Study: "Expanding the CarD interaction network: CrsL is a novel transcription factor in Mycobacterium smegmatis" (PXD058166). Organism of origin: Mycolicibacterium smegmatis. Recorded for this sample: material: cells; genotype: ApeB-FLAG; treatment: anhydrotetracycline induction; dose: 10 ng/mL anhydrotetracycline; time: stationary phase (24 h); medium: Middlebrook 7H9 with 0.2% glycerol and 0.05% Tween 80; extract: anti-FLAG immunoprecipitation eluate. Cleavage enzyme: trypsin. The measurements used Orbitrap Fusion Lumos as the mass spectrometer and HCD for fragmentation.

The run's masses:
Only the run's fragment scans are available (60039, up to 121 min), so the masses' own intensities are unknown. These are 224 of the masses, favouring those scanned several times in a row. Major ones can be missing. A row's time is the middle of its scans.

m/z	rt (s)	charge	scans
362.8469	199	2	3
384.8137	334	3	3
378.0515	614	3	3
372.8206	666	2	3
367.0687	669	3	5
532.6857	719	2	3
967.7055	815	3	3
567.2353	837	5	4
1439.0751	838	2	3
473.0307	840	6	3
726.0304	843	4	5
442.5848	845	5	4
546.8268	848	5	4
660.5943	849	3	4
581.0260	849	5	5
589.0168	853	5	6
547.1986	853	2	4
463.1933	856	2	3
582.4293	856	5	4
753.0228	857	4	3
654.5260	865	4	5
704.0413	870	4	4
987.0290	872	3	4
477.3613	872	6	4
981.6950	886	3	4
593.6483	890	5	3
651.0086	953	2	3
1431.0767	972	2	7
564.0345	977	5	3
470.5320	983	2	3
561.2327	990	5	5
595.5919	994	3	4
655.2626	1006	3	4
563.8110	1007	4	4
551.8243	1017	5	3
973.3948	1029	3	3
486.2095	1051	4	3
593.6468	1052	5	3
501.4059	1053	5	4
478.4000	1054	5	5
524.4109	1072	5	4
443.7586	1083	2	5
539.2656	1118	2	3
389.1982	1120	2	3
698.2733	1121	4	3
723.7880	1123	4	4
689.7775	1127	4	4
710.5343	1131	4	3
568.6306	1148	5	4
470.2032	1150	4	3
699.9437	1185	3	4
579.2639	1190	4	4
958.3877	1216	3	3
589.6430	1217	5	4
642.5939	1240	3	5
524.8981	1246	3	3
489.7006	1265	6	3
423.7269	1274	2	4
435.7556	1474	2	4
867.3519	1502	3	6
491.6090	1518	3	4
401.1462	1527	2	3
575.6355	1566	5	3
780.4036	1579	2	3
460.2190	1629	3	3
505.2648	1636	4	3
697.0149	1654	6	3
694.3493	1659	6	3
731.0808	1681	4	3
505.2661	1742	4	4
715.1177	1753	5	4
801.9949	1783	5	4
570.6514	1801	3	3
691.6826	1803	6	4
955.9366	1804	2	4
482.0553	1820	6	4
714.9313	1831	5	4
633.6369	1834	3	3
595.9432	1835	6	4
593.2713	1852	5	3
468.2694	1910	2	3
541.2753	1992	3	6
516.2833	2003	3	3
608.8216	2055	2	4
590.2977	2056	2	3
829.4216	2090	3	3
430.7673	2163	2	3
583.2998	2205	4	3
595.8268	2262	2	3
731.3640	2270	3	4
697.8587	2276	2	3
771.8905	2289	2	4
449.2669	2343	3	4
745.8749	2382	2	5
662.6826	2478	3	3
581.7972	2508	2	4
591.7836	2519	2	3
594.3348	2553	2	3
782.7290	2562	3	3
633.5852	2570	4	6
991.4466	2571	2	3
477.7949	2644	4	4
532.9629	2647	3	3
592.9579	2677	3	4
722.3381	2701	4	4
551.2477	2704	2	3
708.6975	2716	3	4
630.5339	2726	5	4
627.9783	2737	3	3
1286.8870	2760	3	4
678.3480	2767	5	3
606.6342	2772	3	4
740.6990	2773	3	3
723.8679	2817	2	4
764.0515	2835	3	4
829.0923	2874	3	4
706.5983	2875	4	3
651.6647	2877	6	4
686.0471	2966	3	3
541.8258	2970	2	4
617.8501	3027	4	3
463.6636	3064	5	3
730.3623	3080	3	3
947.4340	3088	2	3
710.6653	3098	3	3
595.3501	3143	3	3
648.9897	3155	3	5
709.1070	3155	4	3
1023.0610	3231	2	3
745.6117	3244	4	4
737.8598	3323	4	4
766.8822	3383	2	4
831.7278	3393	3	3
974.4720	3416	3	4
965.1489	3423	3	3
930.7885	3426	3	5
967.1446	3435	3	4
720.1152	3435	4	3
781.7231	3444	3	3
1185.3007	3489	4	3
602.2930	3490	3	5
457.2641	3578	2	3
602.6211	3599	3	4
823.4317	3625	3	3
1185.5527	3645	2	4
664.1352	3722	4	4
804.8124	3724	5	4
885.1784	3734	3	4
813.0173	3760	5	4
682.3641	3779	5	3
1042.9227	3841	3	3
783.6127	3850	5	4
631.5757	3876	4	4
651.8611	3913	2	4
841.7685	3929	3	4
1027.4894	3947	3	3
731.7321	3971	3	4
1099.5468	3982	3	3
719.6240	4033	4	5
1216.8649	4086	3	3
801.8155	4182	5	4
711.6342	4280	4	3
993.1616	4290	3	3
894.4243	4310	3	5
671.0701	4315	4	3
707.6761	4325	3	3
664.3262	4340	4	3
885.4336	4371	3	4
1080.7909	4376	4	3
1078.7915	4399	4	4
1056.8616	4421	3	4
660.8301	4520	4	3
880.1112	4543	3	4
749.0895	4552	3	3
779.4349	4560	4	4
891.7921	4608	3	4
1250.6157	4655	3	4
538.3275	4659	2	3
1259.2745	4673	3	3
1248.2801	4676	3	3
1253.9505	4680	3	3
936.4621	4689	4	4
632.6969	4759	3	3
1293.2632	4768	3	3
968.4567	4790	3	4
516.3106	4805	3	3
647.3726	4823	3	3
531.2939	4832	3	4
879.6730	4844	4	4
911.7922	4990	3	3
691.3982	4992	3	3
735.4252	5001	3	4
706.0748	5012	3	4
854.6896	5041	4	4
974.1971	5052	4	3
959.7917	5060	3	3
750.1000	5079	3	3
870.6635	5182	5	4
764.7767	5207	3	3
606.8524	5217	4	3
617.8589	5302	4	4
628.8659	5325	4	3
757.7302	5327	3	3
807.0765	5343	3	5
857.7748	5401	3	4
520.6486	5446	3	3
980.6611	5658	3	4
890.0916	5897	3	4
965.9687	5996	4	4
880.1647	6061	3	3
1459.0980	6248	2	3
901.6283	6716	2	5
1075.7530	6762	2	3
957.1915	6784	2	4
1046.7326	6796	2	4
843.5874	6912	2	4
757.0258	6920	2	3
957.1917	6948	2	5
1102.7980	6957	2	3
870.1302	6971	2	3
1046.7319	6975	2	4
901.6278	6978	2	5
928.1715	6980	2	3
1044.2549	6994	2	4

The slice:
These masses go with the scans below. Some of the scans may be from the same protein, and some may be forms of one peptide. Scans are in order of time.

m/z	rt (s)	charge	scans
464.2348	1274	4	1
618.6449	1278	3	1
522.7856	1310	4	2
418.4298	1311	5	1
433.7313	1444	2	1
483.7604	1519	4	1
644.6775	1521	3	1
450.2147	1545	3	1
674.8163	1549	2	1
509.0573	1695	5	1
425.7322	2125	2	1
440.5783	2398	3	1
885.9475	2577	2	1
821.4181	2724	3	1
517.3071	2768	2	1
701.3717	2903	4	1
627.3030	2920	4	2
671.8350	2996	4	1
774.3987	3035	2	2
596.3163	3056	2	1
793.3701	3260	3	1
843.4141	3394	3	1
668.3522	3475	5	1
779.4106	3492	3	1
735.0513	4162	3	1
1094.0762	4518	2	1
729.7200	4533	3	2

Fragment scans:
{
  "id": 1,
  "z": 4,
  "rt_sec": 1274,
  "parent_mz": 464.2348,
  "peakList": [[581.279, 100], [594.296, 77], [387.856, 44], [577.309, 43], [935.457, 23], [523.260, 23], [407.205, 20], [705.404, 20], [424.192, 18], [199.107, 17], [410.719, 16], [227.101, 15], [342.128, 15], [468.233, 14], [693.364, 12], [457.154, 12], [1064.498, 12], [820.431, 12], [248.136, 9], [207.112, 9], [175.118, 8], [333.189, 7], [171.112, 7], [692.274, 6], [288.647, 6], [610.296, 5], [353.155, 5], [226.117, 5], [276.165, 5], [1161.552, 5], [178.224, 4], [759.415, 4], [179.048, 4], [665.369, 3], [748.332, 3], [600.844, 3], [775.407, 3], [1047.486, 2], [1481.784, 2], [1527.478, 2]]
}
What each peak is: y10++ at 581.279; b7+ at 594.296; y10+++ at 387.856; y5+ at 577.309; y8+ at 935.457; b6+ at 523.260; y3+ at 407.205; y6+ at 705.404; b5+ at 424.192; PE-CO internal at 199.107; y7++ at 410.719; PE internal at 227.101; PED internal at 342.128; y8++ at 468.233; b8+ at 693.364; PEDD internal at 457.154; y9+ at 1064.498; y7+ at 820.431; y1+ at 175.118; AV internal at 171.112; b7-H2O++ at 288.647; b4+ at 353.155; y2+ at 276.165; y10+ at 1161.552; a8+ at 665.369
Suggested sequence: TGGHAVAVPEDDKGLMTR (0.99)
From: ATP-dependent zinc metalloprotease FtsH (ftsH, I7GG40)

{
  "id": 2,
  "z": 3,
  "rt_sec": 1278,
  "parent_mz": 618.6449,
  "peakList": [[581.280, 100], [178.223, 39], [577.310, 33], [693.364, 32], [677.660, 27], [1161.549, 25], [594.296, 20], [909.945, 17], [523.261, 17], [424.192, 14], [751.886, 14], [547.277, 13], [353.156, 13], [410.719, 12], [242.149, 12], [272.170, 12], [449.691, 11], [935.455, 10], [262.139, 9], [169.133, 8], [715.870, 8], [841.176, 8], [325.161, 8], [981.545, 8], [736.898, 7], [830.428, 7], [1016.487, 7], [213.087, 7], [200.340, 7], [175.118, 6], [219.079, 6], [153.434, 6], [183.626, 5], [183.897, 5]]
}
Same neutral mass as scan 1, in a different charge state and at about the same time. Shared peaks include scan 1's b7+, b8+, y1+, y5+, y7++, y8+, y10+ and y10++.
What each peak is: y10++ at 581.280; y5+ at 577.310; b8+ at 693.364; y10+ at 1161.549; b7+ at 594.296; b6+ at 523.261; b5+ at 424.192; b4+ at 353.156; y7++ at 410.719; AVA internal at 242.149; y8+ at 935.455; y13++ at 715.870; a4+ at 325.161; y1+ at 175.118
Suggested sequence: TGGHAVAVPEDDKGLMTR (0.99)
From: ATP-dependent zinc metalloprotease FtsH (ftsH, I7GG40)

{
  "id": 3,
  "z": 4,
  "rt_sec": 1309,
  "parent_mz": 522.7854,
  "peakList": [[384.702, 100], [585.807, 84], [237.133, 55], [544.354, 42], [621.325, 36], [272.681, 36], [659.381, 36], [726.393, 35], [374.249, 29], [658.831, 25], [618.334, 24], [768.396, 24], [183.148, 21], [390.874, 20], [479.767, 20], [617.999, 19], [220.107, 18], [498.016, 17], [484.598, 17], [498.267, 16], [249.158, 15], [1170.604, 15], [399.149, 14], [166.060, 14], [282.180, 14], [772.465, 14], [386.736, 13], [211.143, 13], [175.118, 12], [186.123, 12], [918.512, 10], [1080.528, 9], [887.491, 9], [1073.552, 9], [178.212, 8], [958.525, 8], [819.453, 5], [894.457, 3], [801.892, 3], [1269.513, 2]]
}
What each peak is: y11++ at 585.807; b2+ at 237.133; y5+ at 544.354; y12++ at 621.325; y5++ at 272.681; y6+ at 659.381; y14++ at 726.393; y3+ at 374.249; b13++ at 658.831; y18+++ M+1 at 618.334; PI-CO internal at 183.148; y11+++ at 390.874; y9++ at 479.767; y18+++ at 617.999; y19++++ at 498.016; y14+++ at 484.598; y19++++ M+1 at 498.267; y11+ at 1170.604; PDAD internal at 399.149; PIA internal at 282.180; y7+ at 772.465; y7++ at 386.736; PI internal at 211.143; y1+ at 175.118; GK internal at 186.123; b9+ at 918.512; y8+ at 887.491; y10+ at 1073.552; y9+ at 958.525
Suggested sequence: VHSQGKPIAPDADLDGLAKR (0.99)
From: ATP-dependent zinc metalloprotease FtsH (ftsH, I7GG40)

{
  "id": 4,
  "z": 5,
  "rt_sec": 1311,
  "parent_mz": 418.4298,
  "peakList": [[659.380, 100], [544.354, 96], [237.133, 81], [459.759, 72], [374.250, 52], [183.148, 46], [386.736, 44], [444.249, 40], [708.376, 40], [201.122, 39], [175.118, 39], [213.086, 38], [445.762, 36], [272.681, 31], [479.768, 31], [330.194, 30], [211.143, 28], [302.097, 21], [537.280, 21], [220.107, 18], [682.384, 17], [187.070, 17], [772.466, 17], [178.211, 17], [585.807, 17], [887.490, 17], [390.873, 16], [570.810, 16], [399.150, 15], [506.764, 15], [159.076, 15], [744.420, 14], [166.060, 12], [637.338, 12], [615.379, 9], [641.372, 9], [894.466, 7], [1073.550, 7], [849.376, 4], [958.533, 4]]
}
The same neutral mass as scan 3, at another charge and at about the same time. The peaks in common include that scan's y7+, y7++, y8+, y9+, y9++, y10+, y11++ and y11+++.
What each peak is: y6+ at 659.380; y5+ at 544.354; b2+ at 237.133; b9++ at 459.759; y3+ at 374.250; PI-CO internal at 183.148; y7++ at 386.736; y8++ at 444.249; y1+ at 175.118; PD internal at 213.086; y5++ at 272.681; y9++ at 479.768; y6++ at 330.194; PI internal at 211.143; DAD internal at 302.097; y10++ at 537.280; DA internal at 187.070; y7+ at 772.466; y11++ at 585.807; y8+ at 887.490; y11+++ at 390.873; PDAD internal at 399.150; DA-CO internal at 159.076; b6+ at 637.338; y6-H2O+ at 641.372; y10+ at 1073.550; y9+ at 958.533
Suggested sequence: VHSQGKPIAPDADLDGLAKR (0.99)
From: ATP-dependent zinc metalloprotease FtsH (ftsH, I7GG40)

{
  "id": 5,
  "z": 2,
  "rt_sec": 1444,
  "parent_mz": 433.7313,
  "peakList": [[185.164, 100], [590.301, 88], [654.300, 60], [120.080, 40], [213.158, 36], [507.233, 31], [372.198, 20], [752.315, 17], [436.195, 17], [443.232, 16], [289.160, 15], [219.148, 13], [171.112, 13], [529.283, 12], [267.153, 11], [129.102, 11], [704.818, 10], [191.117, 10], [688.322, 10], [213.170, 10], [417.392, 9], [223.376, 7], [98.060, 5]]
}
What each peak is: a2+ at 185.164; y6-CH4SO+ at 590.301; y6+ at 654.300; F immonium at 120.080; b2+ at 213.158; y5+ at 507.233; y4-CH4SO+ at 372.198; y4+ at 436.195; y5-CH4SO+ at 443.232; y3+ at 289.160
Suggested sequence: LVFAM[+15.9949]GGR (0.99)
From: ATP-dependent zinc metalloprotease FtsH (ftsH, I7GG40)

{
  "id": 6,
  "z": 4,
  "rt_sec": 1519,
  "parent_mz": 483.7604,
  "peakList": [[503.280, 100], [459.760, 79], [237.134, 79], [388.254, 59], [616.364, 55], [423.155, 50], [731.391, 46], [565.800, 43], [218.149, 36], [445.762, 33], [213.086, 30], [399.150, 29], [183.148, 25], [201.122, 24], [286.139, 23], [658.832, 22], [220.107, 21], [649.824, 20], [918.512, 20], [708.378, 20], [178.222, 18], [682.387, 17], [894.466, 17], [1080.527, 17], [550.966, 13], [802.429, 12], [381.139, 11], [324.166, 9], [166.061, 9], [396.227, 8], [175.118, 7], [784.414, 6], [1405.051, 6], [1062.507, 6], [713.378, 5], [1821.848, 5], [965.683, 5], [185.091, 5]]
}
Compared with scan 3, this peptide measures about 156.10 Da lighter. The peaks in common include that scan's b2+, b9+ and b13++. Moved by the same mass: that scan's y3+ to 218.149 (y2+ here), y5+ to 388.254 (y4+ here), y6+ to 503.280 (y5+ here), y7+ to 616.364 (y6+ here), y8+ to 731.391 (y7+ here).
What each peak is: y5+ at 503.280; b9++ at 459.760; b2+ at 237.134; y4+ at 388.254; y6+ at 616.364; y7+ at 731.391; b11++ at 565.800; y2+ at 218.149; PD internal at 213.086; PDAD internal at 399.150; y2-NH3+ at 201.122; LDG internal at 286.139; b13++ at 658.832; b13-H2O++ at 649.824; b9+ at 918.512; y8+ at 802.429; b3+ at 324.166; y8-H2O+ at 784.414; y7-H2O+ at 713.378; PD-CO internal at 185.091
Suggested sequence: VHSQGKPIAPDADLDGLAK (0.99)
From: ATP-dependent zinc metalloprotease FtsH (ftsH, I7GG40)

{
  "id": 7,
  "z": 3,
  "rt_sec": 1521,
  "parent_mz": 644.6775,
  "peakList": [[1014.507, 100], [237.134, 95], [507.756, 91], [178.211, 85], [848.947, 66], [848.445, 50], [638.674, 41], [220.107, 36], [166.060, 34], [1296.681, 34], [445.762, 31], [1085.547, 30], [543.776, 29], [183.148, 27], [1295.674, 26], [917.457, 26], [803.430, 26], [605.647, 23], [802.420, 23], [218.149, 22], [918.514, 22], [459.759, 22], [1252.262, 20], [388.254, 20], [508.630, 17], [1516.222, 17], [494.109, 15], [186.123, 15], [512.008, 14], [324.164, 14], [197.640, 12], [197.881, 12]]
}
Same neutral mass as scan 6, at another charge and at about the same time. Shared peaks include scan 6's b2+, b3+, b9+, b9++, y2+, y4+ and y8+.
What each peak is: y10+ at 1014.507; b2+ at 237.134; y10++ at 507.756; y17++ M+1 at 848.947; y17++ at 848.445; p-H2O+++ at 638.674; y13+ M+1 at 1296.681; y11+ at 1085.547; y13+ at 1295.674; y9+ at 917.457; y8+ at 802.420; y2+ at 218.149; b9+ at 918.514; b9++ at 459.759; y4+ at 388.254; GK internal at 186.123; b3+ at 324.164
Suggested sequence: VHSQGKPIAPDADLDGLAK (0.99)
From: ATP-dependent zinc metalloprotease FtsH (ftsH, I7GG40)

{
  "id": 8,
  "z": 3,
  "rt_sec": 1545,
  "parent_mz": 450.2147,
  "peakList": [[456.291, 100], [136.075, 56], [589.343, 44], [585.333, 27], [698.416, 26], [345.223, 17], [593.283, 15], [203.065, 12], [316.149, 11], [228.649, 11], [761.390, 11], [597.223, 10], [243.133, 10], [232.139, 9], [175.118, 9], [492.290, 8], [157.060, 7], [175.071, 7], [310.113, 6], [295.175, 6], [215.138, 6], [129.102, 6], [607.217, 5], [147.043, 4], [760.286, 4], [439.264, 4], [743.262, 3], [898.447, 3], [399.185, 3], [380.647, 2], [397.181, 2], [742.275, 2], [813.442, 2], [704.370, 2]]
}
What each peak is: Y immonium at 136.075; y5+ at 589.343; y3+ at 345.223; y11++ at 593.283; y7+ at 761.390; y2+ at 232.139; y1+ at 175.118; y4+ at 492.290; HGD internal at 310.113; y5++ at 295.175; b7+ at 760.286; y8+ at 898.447; b7++ at 380.647; b7-H2O+ at 742.275; y6+ at 704.370
Suggested sequence: YGTEHGDPFLGR (0.99)
From: ATP-dependent zinc metalloprotease FtsH (ftsH, I7GG40)
Apparently also in the isolation window: SDLEPLAR (2+), giving b2+ at 203.065; b3+ at 316.149; y4+ at 456.291; y5+ at 585.333; y6+ at 698.416; y7+ at 813.442

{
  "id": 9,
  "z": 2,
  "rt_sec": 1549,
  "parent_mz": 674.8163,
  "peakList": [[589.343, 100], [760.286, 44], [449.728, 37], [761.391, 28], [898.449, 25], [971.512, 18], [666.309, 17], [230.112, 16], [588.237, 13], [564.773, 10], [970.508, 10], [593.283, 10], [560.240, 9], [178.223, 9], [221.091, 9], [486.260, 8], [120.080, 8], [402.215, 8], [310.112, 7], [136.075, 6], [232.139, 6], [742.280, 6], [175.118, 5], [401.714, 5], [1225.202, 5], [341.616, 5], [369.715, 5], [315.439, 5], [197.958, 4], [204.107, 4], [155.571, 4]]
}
The same neutral mass as scan 8, in a different charge state and at about the same time. Recurring here: scan 8's b7+, y1+, y2+, y5+, y7+, y8+ and y11++.
What each peak is: y5+ at 589.343; b7+ at 760.286; y8++ at 449.728; y7+ at 761.391; y8+ at 898.449; b5+ at 588.237; y10++ at 564.773; y11++ at 593.283; a5+ at 560.240; b2+ at 221.091; F immonium at 120.080; HGD internal at 310.112; Y immonium at 136.075; y2+ at 232.139; b7-H2O+ at 742.280; y1+ at 175.118
Suggested sequence: YGTEHGDPFLGR (0.99)
From: ATP-dependent zinc metalloprotease FtsH (ftsH, I7GG40)

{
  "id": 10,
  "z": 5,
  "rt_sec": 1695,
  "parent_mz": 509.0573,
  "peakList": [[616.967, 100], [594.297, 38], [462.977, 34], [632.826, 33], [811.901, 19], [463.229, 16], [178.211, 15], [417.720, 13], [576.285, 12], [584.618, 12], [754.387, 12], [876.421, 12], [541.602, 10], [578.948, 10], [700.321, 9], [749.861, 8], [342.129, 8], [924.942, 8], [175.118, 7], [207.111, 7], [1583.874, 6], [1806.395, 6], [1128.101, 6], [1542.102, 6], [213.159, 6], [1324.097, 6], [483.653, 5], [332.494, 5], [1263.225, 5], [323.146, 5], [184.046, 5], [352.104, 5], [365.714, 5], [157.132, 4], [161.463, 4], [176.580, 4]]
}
Relative to scan 2, this peptide measures about 687.34 Da heavier. Shared peaks include that scan's b7+ and y1+. Moved by the same mass, divided by the ion's charge: that scan's y7++ to 754.387 (y13++ here), y10++ to 924.942 (y16++ here).
What each peak is: y16+++ at 616.967; b7+ at 594.297; y11++ at 632.826; y14++ at 811.901; b7-H2O+ at 576.285; y15+++ at 584.618; y13++ at 754.387; y15++ at 876.421; y14+++ at 541.602; PED internal at 342.129; y16++ at 924.942; y1+ at 175.118; GGHA internal at 323.146
Suggested sequence: TGGHAVAVPEDDKGLMTRSEMIAR (0.90)
From: ATP-dependent zinc metalloprotease FtsH (ftsH, I7GG40)

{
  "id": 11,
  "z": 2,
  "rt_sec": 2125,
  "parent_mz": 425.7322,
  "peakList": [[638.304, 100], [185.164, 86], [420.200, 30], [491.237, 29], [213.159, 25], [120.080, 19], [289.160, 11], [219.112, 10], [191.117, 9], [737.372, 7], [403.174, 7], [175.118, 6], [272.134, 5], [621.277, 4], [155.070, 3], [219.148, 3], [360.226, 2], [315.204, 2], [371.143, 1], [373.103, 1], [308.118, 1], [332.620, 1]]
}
Compared with scan 5, the neutral mass is about 16.00 Da lighter. Recurring here: scan 5's b2+ and y3+. Moved by the same mass: that scan's y4+ to 420.200, y5+ to 491.237, y6+ to 638.304.
What each peak is: y6+ at 638.304; a2+ at 185.164; y4+ at 420.200; y5+ at 491.237; b2+ at 213.159; F immonium at 120.080; y3+ at 289.160; FA internal at 219.112; FA-CO internal at 191.117; y7+ at 737.372; y4-NH3+ at 403.174; y1+ at 175.118; y3-NH3+ at 272.134; y6-NH3+ at 621.277; b3+ at 360.226
Suggested sequence: LVFAMGGR (0.99)
From: ATP-dependent zinc metalloprotease FtsH (ftsH, I7GG40)

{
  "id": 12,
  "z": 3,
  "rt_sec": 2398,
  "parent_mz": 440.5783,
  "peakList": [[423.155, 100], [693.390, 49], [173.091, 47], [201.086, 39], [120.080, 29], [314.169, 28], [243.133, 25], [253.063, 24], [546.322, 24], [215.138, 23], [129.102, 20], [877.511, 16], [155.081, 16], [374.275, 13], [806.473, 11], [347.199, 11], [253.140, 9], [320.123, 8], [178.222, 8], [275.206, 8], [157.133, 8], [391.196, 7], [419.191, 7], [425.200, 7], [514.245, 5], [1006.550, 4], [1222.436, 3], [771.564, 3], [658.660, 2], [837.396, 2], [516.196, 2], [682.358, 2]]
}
What each peak is: y6+ at 693.390; a2+ at 173.091; b2+ at 201.086; F immonium at 120.080; b3+ at 314.169; EL internal at 243.133; y5+ at 546.322; EL-CO internal at 215.138; y1-H2O+ at 129.102; y8+ at 877.511; y3+ at 374.275; y7+ at 806.473; y6++ at 347.199; FGD internal at 320.123; y2+ at 275.206; FGDV internal at 419.191; b4-H2O+ at 425.200; b5+ at 514.245; y9+ at 1006.550
Suggested sequence: AELEAIFGDVKK (0.99)
From: ATP-dependent zinc metalloprotease FtsH (ftsH, I7GG40)

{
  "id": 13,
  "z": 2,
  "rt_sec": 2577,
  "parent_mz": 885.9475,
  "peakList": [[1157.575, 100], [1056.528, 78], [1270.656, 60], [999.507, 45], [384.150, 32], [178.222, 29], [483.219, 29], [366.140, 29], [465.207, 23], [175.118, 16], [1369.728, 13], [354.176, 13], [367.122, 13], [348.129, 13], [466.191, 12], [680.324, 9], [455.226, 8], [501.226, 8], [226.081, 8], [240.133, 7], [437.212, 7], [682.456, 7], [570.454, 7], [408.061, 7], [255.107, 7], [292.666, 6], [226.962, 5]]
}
What each peak is: y11+ at 1157.575; y10+ at 1056.528; y12+ at 1270.656; y9+ at 999.507; b4-H2O+ at 384.150; b5-H2O+ at 483.219; y1+ at 175.118; y13+ at 1369.728; b5+ at 501.226; b2-H2O+ at 226.081
Suggested sequence: ENGTVITGPALEEAVDR (0.90)
From: ATP-dependent zinc metalloprotease FtsH (ftsH, I7GG40)

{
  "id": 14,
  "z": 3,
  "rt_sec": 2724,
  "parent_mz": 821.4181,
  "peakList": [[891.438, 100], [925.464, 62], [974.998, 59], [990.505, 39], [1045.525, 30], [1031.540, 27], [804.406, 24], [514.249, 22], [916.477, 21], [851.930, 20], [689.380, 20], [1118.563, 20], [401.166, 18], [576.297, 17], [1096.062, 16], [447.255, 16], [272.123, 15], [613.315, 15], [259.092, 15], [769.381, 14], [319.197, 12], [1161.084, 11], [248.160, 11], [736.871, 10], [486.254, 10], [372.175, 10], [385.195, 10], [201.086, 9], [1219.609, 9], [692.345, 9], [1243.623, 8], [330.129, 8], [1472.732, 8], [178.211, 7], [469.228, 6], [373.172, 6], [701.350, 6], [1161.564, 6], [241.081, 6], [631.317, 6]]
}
What each peak is: y8+ at 891.438; y17++ at 925.464; y18++ at 974.998; y9+ at 990.505; b9+ at 1045.525; y19++ at 1031.540; y7+ at 804.406; b5+ at 514.249; b8+ at 916.477; y16++ at 851.930; y6+ at 689.380; y11+ at 1118.563; b4+ at 401.166; y5+ at 576.297; y20++ at 1096.062; y4+ at 447.255; b3+ at 272.123; b6+ at 613.315; EE internal at 259.092; y3+ at 319.197; y2+ at 248.160; b14++ at 736.871; a5+ at 486.254; EEL internal at 372.175; AE internal at 201.086; y12+ at 1219.609; b13-H2O++ at 692.345; b11+ at 1243.623; AEE internal at 330.129; b14+ at 1472.732; a4+ at 373.172; b13++ at 701.350; EE-H2O internal at 241.081
Suggested sequence: AAEELVFREPTTGAVSDIEQATK (0.99)
From: ATP-dependent zinc metalloprotease FtsH (ftsH, I7GG40)

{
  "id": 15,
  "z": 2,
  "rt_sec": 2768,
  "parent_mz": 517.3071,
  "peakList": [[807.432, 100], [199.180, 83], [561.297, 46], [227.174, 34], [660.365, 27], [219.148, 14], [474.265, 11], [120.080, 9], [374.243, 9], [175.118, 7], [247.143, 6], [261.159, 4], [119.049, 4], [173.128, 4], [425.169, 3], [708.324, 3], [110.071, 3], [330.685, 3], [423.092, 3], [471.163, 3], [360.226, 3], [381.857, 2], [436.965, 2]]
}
What each peak is: y7+ at 807.432; a2+ at 199.180; y5+ at 561.297; b2+ at 227.174; y6+ at 660.365; FV-CO internal at 219.148; y4+ at 474.265; F immonium at 120.080; b3+ at 374.243; y1+ at 175.118; FV internal at 247.143; IF internal at 261.159; y6++ at 330.685; IFV internal at 360.226
Suggested sequence: LIFVSGLER (0.99)
From: Amino acid permease superfamily protein (MSMEG_2525, A0QVC4)

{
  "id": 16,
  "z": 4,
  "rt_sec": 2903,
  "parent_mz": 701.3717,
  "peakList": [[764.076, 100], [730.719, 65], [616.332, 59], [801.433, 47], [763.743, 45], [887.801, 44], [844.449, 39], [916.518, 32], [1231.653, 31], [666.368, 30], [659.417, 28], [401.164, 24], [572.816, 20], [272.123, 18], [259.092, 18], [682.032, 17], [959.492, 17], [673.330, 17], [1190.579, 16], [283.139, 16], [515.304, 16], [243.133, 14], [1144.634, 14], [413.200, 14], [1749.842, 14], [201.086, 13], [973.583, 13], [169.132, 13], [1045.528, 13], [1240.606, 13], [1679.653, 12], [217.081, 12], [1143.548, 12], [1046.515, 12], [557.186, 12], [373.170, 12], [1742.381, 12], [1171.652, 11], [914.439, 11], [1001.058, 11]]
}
Compared with scan 14, the neutral mass is about 340.23 Da heavier. The peaks in common include scan 14's b3+, b4+ and b9+. Shifted by that mass: scan 14's y3+ to 659.417 (y6+ here), y5+ to 916.518 (y8+ here), y7+ to 1144.634 (y10+ here), y8+ to 1231.653 (y11+ here).
What each peak is: y21+++ M+1 at 764.076; y20+++ at 730.719; y11++ at 616.332; y22+++ at 801.433; y21+++ at 763.743; y23+++ at 844.449; y8+ at 916.518; y11+ at 1231.653; y6+ at 659.417; b4+ at 401.164; y10++ at 572.816; b3+ at 272.123; EE internal at 259.092; y9++ at 515.304; EL internal at 243.133; y10+ at 1144.634; AE internal at 201.086; b9+ at 1045.528; a4+ at 373.170
Suggested sequence: AAEELVFREPTTGAVSDIEQATKIAR (0.90)
From: ATP-dependent zinc metalloprotease FtsH (ftsH, I7GG40)

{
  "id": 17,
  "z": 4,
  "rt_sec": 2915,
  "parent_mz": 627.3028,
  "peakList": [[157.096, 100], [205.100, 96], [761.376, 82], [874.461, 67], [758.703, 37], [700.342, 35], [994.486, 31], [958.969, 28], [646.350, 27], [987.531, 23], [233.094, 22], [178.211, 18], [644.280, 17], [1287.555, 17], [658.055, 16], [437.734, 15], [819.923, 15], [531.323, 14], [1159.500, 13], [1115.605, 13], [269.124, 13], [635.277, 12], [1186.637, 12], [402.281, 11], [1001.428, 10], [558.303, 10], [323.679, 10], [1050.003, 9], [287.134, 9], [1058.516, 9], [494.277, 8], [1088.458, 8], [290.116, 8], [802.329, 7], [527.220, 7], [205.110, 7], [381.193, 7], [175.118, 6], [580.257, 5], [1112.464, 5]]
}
What each peak is: a2+ at 205.100; y6+ at 761.376; y7+ at 874.461; y20+++ at 758.703; y17++ at 994.486; y16++ at 958.969; y5+ at 646.350; b2+ at 233.094; y7++ at 437.734; y14++ at 819.923; y4+ at 531.323; y9+ at 1115.605; GTQ-H2O internal at 269.124; y10+ at 1186.637; y3+ at 402.281; y9++ at 558.303; y5++ at 323.679; y18-NH3++ at 1050.003; GTQ internal at 287.134; y18++ at 1058.516; y8++ at 494.277; b3+ at 290.116; y6++ at 381.193
Suggested sequence: TMGTQADYSHEVAQIIDDEVRK (0.99)
From: ATP-dependent zinc metalloprotease FtsH (ftsH, I7GG40)

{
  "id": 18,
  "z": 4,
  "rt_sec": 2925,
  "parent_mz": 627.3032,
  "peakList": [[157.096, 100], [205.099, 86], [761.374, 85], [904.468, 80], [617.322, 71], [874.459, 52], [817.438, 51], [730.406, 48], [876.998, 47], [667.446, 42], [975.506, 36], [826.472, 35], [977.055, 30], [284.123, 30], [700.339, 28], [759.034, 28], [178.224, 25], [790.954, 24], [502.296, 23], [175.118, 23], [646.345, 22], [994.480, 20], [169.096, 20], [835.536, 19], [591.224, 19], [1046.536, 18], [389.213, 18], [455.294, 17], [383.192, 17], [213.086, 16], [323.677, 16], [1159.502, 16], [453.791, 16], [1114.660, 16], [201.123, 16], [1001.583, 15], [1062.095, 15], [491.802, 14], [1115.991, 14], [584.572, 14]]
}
The same precursor as scan 17 and at about the same time. The peaks in common include that scan's y5+, y5++, y6+, y7+ and y17++.
What each peak is: a2+ at 205.099; y6+ at 761.374; y7+ at 874.459; y5+ at 646.345; y17++ at 994.480; y5++ at 323.677
Suggested sequence: TMGTQADYSHEVAQIIDDEVRK (0.60)
From: ATP-dependent zinc metalloprotease FtsH (ftsH, I7GG40), if the peptide is right

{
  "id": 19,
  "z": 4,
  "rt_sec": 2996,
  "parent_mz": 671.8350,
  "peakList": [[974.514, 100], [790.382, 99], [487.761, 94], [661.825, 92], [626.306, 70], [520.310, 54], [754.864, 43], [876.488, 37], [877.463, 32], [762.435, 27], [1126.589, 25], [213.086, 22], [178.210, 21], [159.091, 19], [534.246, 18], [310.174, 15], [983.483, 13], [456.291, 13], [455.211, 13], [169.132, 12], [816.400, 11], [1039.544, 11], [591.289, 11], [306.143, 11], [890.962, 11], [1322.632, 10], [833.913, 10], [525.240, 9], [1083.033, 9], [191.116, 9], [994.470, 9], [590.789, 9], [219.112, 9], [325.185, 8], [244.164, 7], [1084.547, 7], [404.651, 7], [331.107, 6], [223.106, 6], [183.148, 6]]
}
What each peak is: y8+ at 974.514; b15++ at 790.382; y8++ at 487.761; b13++ at 661.825; b12++ at 626.306; y4+ at 520.310; b14++ at 754.864; y7+ at 877.463; y6+ at 762.435; PD internal at 213.086; W immonium at 159.091; b10++ at 534.246; y2+ at 310.174; PDIE internal at 455.211; b11++ M+1 at 591.289; b13+ at 1322.632; b10-H2O++ at 525.240; b11++ at 590.789
Suggested sequence: ITAYHEGGHTLAAWAMPDIEPIYK (0.99)
From: ATP-dependent zinc metalloprotease FtsH (ftsH, I7GG40)

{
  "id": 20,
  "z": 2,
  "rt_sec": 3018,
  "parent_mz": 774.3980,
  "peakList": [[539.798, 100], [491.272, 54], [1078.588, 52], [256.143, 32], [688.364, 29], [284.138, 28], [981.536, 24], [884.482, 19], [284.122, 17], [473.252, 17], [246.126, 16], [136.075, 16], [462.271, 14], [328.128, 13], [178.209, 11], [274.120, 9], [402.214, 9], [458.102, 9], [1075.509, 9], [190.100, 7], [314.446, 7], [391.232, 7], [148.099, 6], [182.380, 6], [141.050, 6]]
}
What each peak is: y10++ at 539.798; y9++ at 491.272; y10+ at 1078.588; PW-CO internal at 256.143; y6+ at 688.364; PW internal at 284.138; y9+ at 981.536; y8+ at 884.482; b3+ at 284.122; y4+ at 462.271; PPPV internal at 391.232
Suggested sequence: GEPWPPPVPEPAFK (0.90)
From: ATP-dependent zinc metalloprotease FtsH (ftsH, I7GG40)

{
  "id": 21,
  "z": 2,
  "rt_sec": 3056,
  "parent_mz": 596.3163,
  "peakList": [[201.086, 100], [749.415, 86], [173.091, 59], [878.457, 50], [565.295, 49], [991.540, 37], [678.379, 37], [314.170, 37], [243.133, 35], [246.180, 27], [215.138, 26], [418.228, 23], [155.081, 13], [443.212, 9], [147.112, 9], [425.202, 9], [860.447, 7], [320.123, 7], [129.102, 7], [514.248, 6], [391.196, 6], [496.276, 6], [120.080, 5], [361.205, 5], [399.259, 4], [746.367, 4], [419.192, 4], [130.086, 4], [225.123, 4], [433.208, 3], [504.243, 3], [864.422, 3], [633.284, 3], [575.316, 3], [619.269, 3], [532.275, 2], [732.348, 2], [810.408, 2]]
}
Relative to scan 12, the neutral mass is about 128.10 Da lighter. Recurring here: that scan's b2+, b3+ and b5+. Shifted by that mass: that scan's y2+ to 147.112 (y1+ here), y3+ to 246.180 (y2+ here), y5+ to 418.228 (y4+ here), y6+ to 565.295 (y5+ here), y7+ to 678.379 (y6+ here).
What each peak is: b2+ at 201.086; y7+ at 749.415; a2+ at 173.091; y8+ at 878.457; y5+ at 565.295; y9+ at 991.540; y6+ at 678.379; b3+ at 314.170; EL internal at 243.133; y2+ at 246.180; EL-CO internal at 215.138; y4+ at 418.228; b4+ at 443.212; y1+ at 147.112; b4-H2O+ at 425.202; y8-H2O+ at 860.447; FGD internal at 320.123; y1-H2O+ at 129.102; b5+ at 514.248; y9++ at 496.276; F immonium at 120.080; y3+ at 361.205; FGDV internal at 419.192; y1-NH3+ at 130.086; EL-H2O internal at 225.123; IFGD internal at 433.208
Suggested sequence: AELEAIFGDVK (0.99)
From: ATP-dependent zinc metalloprotease FtsH (ftsH, I7GG40)

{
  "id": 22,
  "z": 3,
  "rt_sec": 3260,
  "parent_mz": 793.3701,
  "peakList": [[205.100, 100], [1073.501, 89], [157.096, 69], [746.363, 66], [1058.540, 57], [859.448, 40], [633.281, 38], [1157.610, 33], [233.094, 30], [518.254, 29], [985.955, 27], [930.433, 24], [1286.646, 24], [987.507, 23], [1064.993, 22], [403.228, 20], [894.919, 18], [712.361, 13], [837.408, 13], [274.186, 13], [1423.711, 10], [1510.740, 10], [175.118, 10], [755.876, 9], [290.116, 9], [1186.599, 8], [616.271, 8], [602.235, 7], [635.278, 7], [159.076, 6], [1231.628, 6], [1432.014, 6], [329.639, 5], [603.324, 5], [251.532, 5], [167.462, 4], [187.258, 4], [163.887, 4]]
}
Relative to scan 17, the neutral mass is about 128.09 Da lighter. Shared peaks include scan 17's b2+ and b3+. Moved by the same mass: that scan's y3+ to 274.186 (y2+ here), y4+ to 403.228 (y3+ here), y5+ to 518.254 (y4+ here), y6+ to 633.281 (y5+ here), y7+ to 746.363 (y6+ here).
What each peak is: a2+ at 205.100; y19++ at 1073.501; y6+ at 746.363; y9+ at 1058.540; y7+ at 859.448; y5+ at 633.281; y10+ at 1157.610; b2+ at 233.094; y4+ at 518.254; y17-NH3++ at 985.955; y16++ at 930.433; y11+ at 1286.646; y8+ at 987.507; y19-NH3++ at 1064.993; y3+ at 403.228; y15++ at 894.919; y12++ at 712.361; y14++ at 837.408; y2+ at 274.186; y12+ at 1423.711; y13+ at 1510.740; y1+ at 175.118; y13++ at 755.876; b3+ at 290.116; b11-H2O++ at 602.235; GT internal at 159.076
Suggested sequence: TMGTQADYSHEVAQIIDDEVR (0.99)
From: ATP-dependent zinc metalloprotease FtsH (ftsH, I7GG40)

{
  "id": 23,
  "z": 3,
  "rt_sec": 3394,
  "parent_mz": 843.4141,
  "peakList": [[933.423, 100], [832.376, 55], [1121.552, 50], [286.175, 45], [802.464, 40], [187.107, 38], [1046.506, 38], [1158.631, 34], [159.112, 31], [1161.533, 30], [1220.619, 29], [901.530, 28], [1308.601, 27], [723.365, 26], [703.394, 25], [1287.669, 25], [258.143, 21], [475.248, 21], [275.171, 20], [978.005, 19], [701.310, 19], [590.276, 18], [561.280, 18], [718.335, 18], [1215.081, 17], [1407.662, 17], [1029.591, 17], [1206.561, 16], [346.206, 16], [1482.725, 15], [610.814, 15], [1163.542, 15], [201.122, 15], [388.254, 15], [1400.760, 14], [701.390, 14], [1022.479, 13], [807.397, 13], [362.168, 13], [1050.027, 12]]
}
What each peak is: y8+ at 933.423; y7+ at 832.376; b11+ at 1121.552; b2+ at 187.107; y9+ at 1046.506; a2+ at 159.112; y10+ at 1161.533; b12+ at 1220.619; y11+ at 1308.601; y2-NH3+ at 258.143; y4+ at 475.248; y2+ at 275.171; y6-NH3+ at 701.310; y5+ at 590.276; b11++ at 561.280; y6+ at 718.335; y22++ at 1215.081; y12+ at 1407.662; y22-NH3++ at 1206.561; y3+ at 346.206; b14+ at 1482.725; b12++ at 610.814; VFD internal at 362.168; y19++ at 1050.027
Suggested sequence: VSQDDALAHLAVFDLTNQDEAQK (0.99)
From: Amino acid permease superfamily protein (MSMEG_2525, A0QVC4)

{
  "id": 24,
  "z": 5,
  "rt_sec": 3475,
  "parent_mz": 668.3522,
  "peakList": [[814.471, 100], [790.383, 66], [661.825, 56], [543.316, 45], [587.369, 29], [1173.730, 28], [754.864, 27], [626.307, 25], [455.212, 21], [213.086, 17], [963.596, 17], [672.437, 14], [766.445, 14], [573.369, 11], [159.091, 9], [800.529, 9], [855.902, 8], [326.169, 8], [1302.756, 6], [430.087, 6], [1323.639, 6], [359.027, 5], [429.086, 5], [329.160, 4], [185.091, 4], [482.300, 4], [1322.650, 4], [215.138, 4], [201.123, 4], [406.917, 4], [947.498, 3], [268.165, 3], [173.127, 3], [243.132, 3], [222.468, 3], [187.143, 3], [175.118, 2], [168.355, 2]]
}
Against scan 19, the neutral mass is about 653.41 Da heavier. Shared peaks include scan 19's b12++, b13+, b13++, b14++ and b15++. Shifted by that mass, divided by the ion's charge: scan 19's y2+ to 963.596 (y8+ here), y4+ to 1173.730 (y10+ here), y8++ to 814.471 (y14++ here).
What each peak is: y14++ at 814.471; b15++ at 790.383; b13++ at 661.825; y14+++ at 543.316; y10++ at 587.369; y10+ at 1173.730; b14++ at 754.864; b12++ at 626.307; PDIE internal at 455.212; PD internal at 213.086; y8+ at 963.596; y6+ at 672.437; y5+ at 573.369; W immonium at 159.091; y7+ at 800.529; b16++ at 855.902; PDI internal at 326.169; AAW internal at 329.160; PD-CO internal at 185.091; y8++ at 482.300; b13+ at 1322.650; b2+ at 215.138; VT internal at 201.123; b3-H2O+ at 268.165; VT-CO internal at 173.127; IE internal at 243.132; a2+ at 187.143; y1+ at 175.118
Suggested sequence: ITAYHEGGHTLAAWAMPDIEPIYKVTILAR (0.90)
From: ATP-dependent zinc metalloprotease FtsH (ftsH, I7GG40)

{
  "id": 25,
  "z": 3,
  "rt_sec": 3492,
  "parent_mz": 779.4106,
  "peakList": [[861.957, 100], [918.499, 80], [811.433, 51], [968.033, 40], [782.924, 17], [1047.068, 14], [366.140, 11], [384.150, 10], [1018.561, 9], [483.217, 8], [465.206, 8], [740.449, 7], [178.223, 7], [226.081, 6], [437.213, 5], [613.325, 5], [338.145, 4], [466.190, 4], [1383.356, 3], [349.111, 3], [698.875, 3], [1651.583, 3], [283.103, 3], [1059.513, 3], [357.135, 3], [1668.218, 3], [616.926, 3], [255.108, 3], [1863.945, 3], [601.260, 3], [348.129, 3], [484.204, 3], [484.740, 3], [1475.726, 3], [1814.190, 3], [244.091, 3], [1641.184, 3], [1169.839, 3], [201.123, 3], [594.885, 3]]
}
What each peak is: y17++ at 861.957; y18++ at 918.499; y16++ at 811.433; y19++ at 968.033; y15++ at 782.924; y21++ at 1047.068; b4-H2O+ at 384.150; y20++ at 1018.561; b5-H2O+ at 483.217; y7+ at 740.449; b2-H2O+ at 226.081; y13++ at 698.875; b3-H2O+ at 283.103; b5-NH3+ at 484.204; b2+ at 244.091; TV internal at 201.123
Suggested sequence: ENGTVITGPALEEAVDRVVGGPR (0.90)
From: ATP-dependent zinc metalloprotease FtsH (ftsH, I7GG40)

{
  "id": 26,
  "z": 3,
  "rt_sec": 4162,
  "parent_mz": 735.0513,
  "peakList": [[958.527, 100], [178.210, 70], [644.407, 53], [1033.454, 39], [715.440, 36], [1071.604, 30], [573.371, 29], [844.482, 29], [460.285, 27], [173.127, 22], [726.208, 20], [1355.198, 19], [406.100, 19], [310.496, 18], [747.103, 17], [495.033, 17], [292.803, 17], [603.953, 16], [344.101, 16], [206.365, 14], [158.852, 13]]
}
What each peak is: y9+ at 958.527; y6+ at 644.407; b11+ at 1033.454; y7+ at 715.440; y10+ at 1071.604; y5+ at 573.371; y8+ at 844.482; y4+ at 460.285; a2+ at 173.127
Suggested sequence: TVGM[+15.9949]SGADLANVINEAALLTAR (0.90)
From: ATP-dependent zinc metalloprotease FtsH (ftsH, I7GG40)

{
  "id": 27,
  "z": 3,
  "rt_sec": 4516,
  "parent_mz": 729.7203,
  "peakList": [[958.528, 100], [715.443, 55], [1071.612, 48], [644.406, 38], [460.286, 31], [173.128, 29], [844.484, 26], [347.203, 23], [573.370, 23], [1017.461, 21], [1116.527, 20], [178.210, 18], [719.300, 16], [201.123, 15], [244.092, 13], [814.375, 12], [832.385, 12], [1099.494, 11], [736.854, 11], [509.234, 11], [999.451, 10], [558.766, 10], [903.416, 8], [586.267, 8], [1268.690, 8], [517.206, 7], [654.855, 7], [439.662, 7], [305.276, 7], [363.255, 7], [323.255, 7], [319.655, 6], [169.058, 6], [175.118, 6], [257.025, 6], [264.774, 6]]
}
Against scan 26, this peptide measures about 15.99 Da lighter. The peaks in common include that scan's y4+, y5+, y6+, y7+, y8+, y9+ and y10+. Moved by the same mass: scan 26's b11+ to 1017.461.
What each peak is: y9+ at 958.528; y7+ at 715.443; y10+ at 1071.612; y6+ at 644.406; y4+ at 460.286; a2+ at 173.128; y8+ at 844.484; y3+ at 347.203; y5+ at 573.370; b11+ at 1017.461; b12+ at 1116.527; b8+ at 719.300; b2+ at 201.123; NE internal at 244.092; b9-H2O+ at 814.375; b9+ at 832.385; b11-H2O+ at 999.451; b10+ at 903.416; b7-H2O+ at 586.267; y1+ at 175.118
Suggested sequence: TVGMSGADLANVINEAALLTAR (0.99)
From: ATP-dependent zinc metalloprotease FtsH (ftsH, I7GG40)

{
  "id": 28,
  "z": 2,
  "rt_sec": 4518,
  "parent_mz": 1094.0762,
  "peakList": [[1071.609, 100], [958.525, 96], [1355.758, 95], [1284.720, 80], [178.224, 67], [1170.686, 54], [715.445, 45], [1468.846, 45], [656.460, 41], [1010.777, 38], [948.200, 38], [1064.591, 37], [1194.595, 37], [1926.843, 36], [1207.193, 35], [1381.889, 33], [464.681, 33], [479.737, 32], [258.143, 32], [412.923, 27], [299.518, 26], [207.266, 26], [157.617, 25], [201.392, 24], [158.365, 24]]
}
Same neutral mass as scan 27, in a different charge state and at about the same time. Recurring here: scan 27's y7+, y9+ and y10+.
What each peak is: y10+ at 1071.609; y9+ at 958.525; y13+ at 1355.758; y12+ at 1284.720; y11+ at 1170.686; y7+ at 715.445; y14+ at 1468.846; b3+ at 258.143
Suggested sequence: TVGMSGADLANVINEAALLTAR (0.90)
From: ATP-dependent zinc metalloprotease FtsH (ftsH, I7GG40)

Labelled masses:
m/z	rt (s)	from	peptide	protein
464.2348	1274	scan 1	TGGHAVAVPEDDKGLMTR	ftsH
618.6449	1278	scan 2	TGGHAVAVPEDDKGLMTR	ftsH
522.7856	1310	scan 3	VHSQGKPIAPDADLDGLAKR	ftsH
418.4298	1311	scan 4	VHSQGKPIAPDADLDGLAKR	ftsH
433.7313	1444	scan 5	LVFAM[+15.9949]GGR	ftsH
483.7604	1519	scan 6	VHSQGKPIAPDADLDGLAK	ftsH
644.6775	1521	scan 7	VHSQGKPIAPDADLDGLAK	ftsH
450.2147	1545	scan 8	YGTEHGDPFLGR	ftsH
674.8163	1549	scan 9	YGTEHGDPFLGR	ftsH
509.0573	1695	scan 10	TGGHAVAVPEDDKGLMTRSEMIAR	ftsH
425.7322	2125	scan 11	LVFAMGGR	ftsH
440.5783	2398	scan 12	AELEAIFGDVKK	ftsH
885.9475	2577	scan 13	ENGTVITGPALEEAVDR	ftsH
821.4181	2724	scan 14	AAEELVFREPTTGAVSDIEQATK	ftsH
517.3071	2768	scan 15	LIFVSGLER	Amino acid permease superfamily protein (A0QVC4)
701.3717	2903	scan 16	AAEELVFREPTTGAVSDIEQATKIAR	ftsH
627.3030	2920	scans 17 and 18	TMGTQADYSHEVAQIIDDEVRK	ftsH
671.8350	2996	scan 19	ITAYHEGGHTLAAWAMPDIEPIYK	ftsH
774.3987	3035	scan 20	GEPWPPPVPEPAFK	ftsH
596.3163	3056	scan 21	AELEAIFGDVK	ftsH
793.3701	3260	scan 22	TMGTQADYSHEVAQIIDDEVR	ftsH
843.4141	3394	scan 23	VSQDDALAHLAVFDLTNQDEAQK	Amino acid permease superfamily protein (A0QVC4)
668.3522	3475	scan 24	ITAYHEGGHTLAAWAMPDIEPIYKVTILAR	ftsH
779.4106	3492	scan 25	ENGTVITGPALEEAVDRVVGGPR	ftsH
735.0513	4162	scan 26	TVGM[+15.9949]SGADLANVINEAALLTAR	ftsH
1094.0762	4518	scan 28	TVGMSGADLANVINEAALLTAR	ftsH
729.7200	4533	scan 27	TVGMSGADLANVINEAALLTAR	ftsH

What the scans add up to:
- Scans 1, 2, 3, 4, 5, 6, 7, 8, 9, 10, 11, 12, 13, 14, 16, 17, 19, 20, 21, 22, 24, 25, 26, 27 and 28: 18 peptides of ATP-dependent zinc metalloprotease FtsH (ftsH, I7GG40). These scans cover residues 344-408, 421-450, 453-510, 527-560, 596-607 and 639-652 of its 770 residues. Scan 18 may belong here too.
- Scans 15 and 23: 2 peptides of Amino acid permease superfamily protein (MSMEG_2525, A0QVC4). These scans cover residues 304-312 and 464-486 of its 486 residues.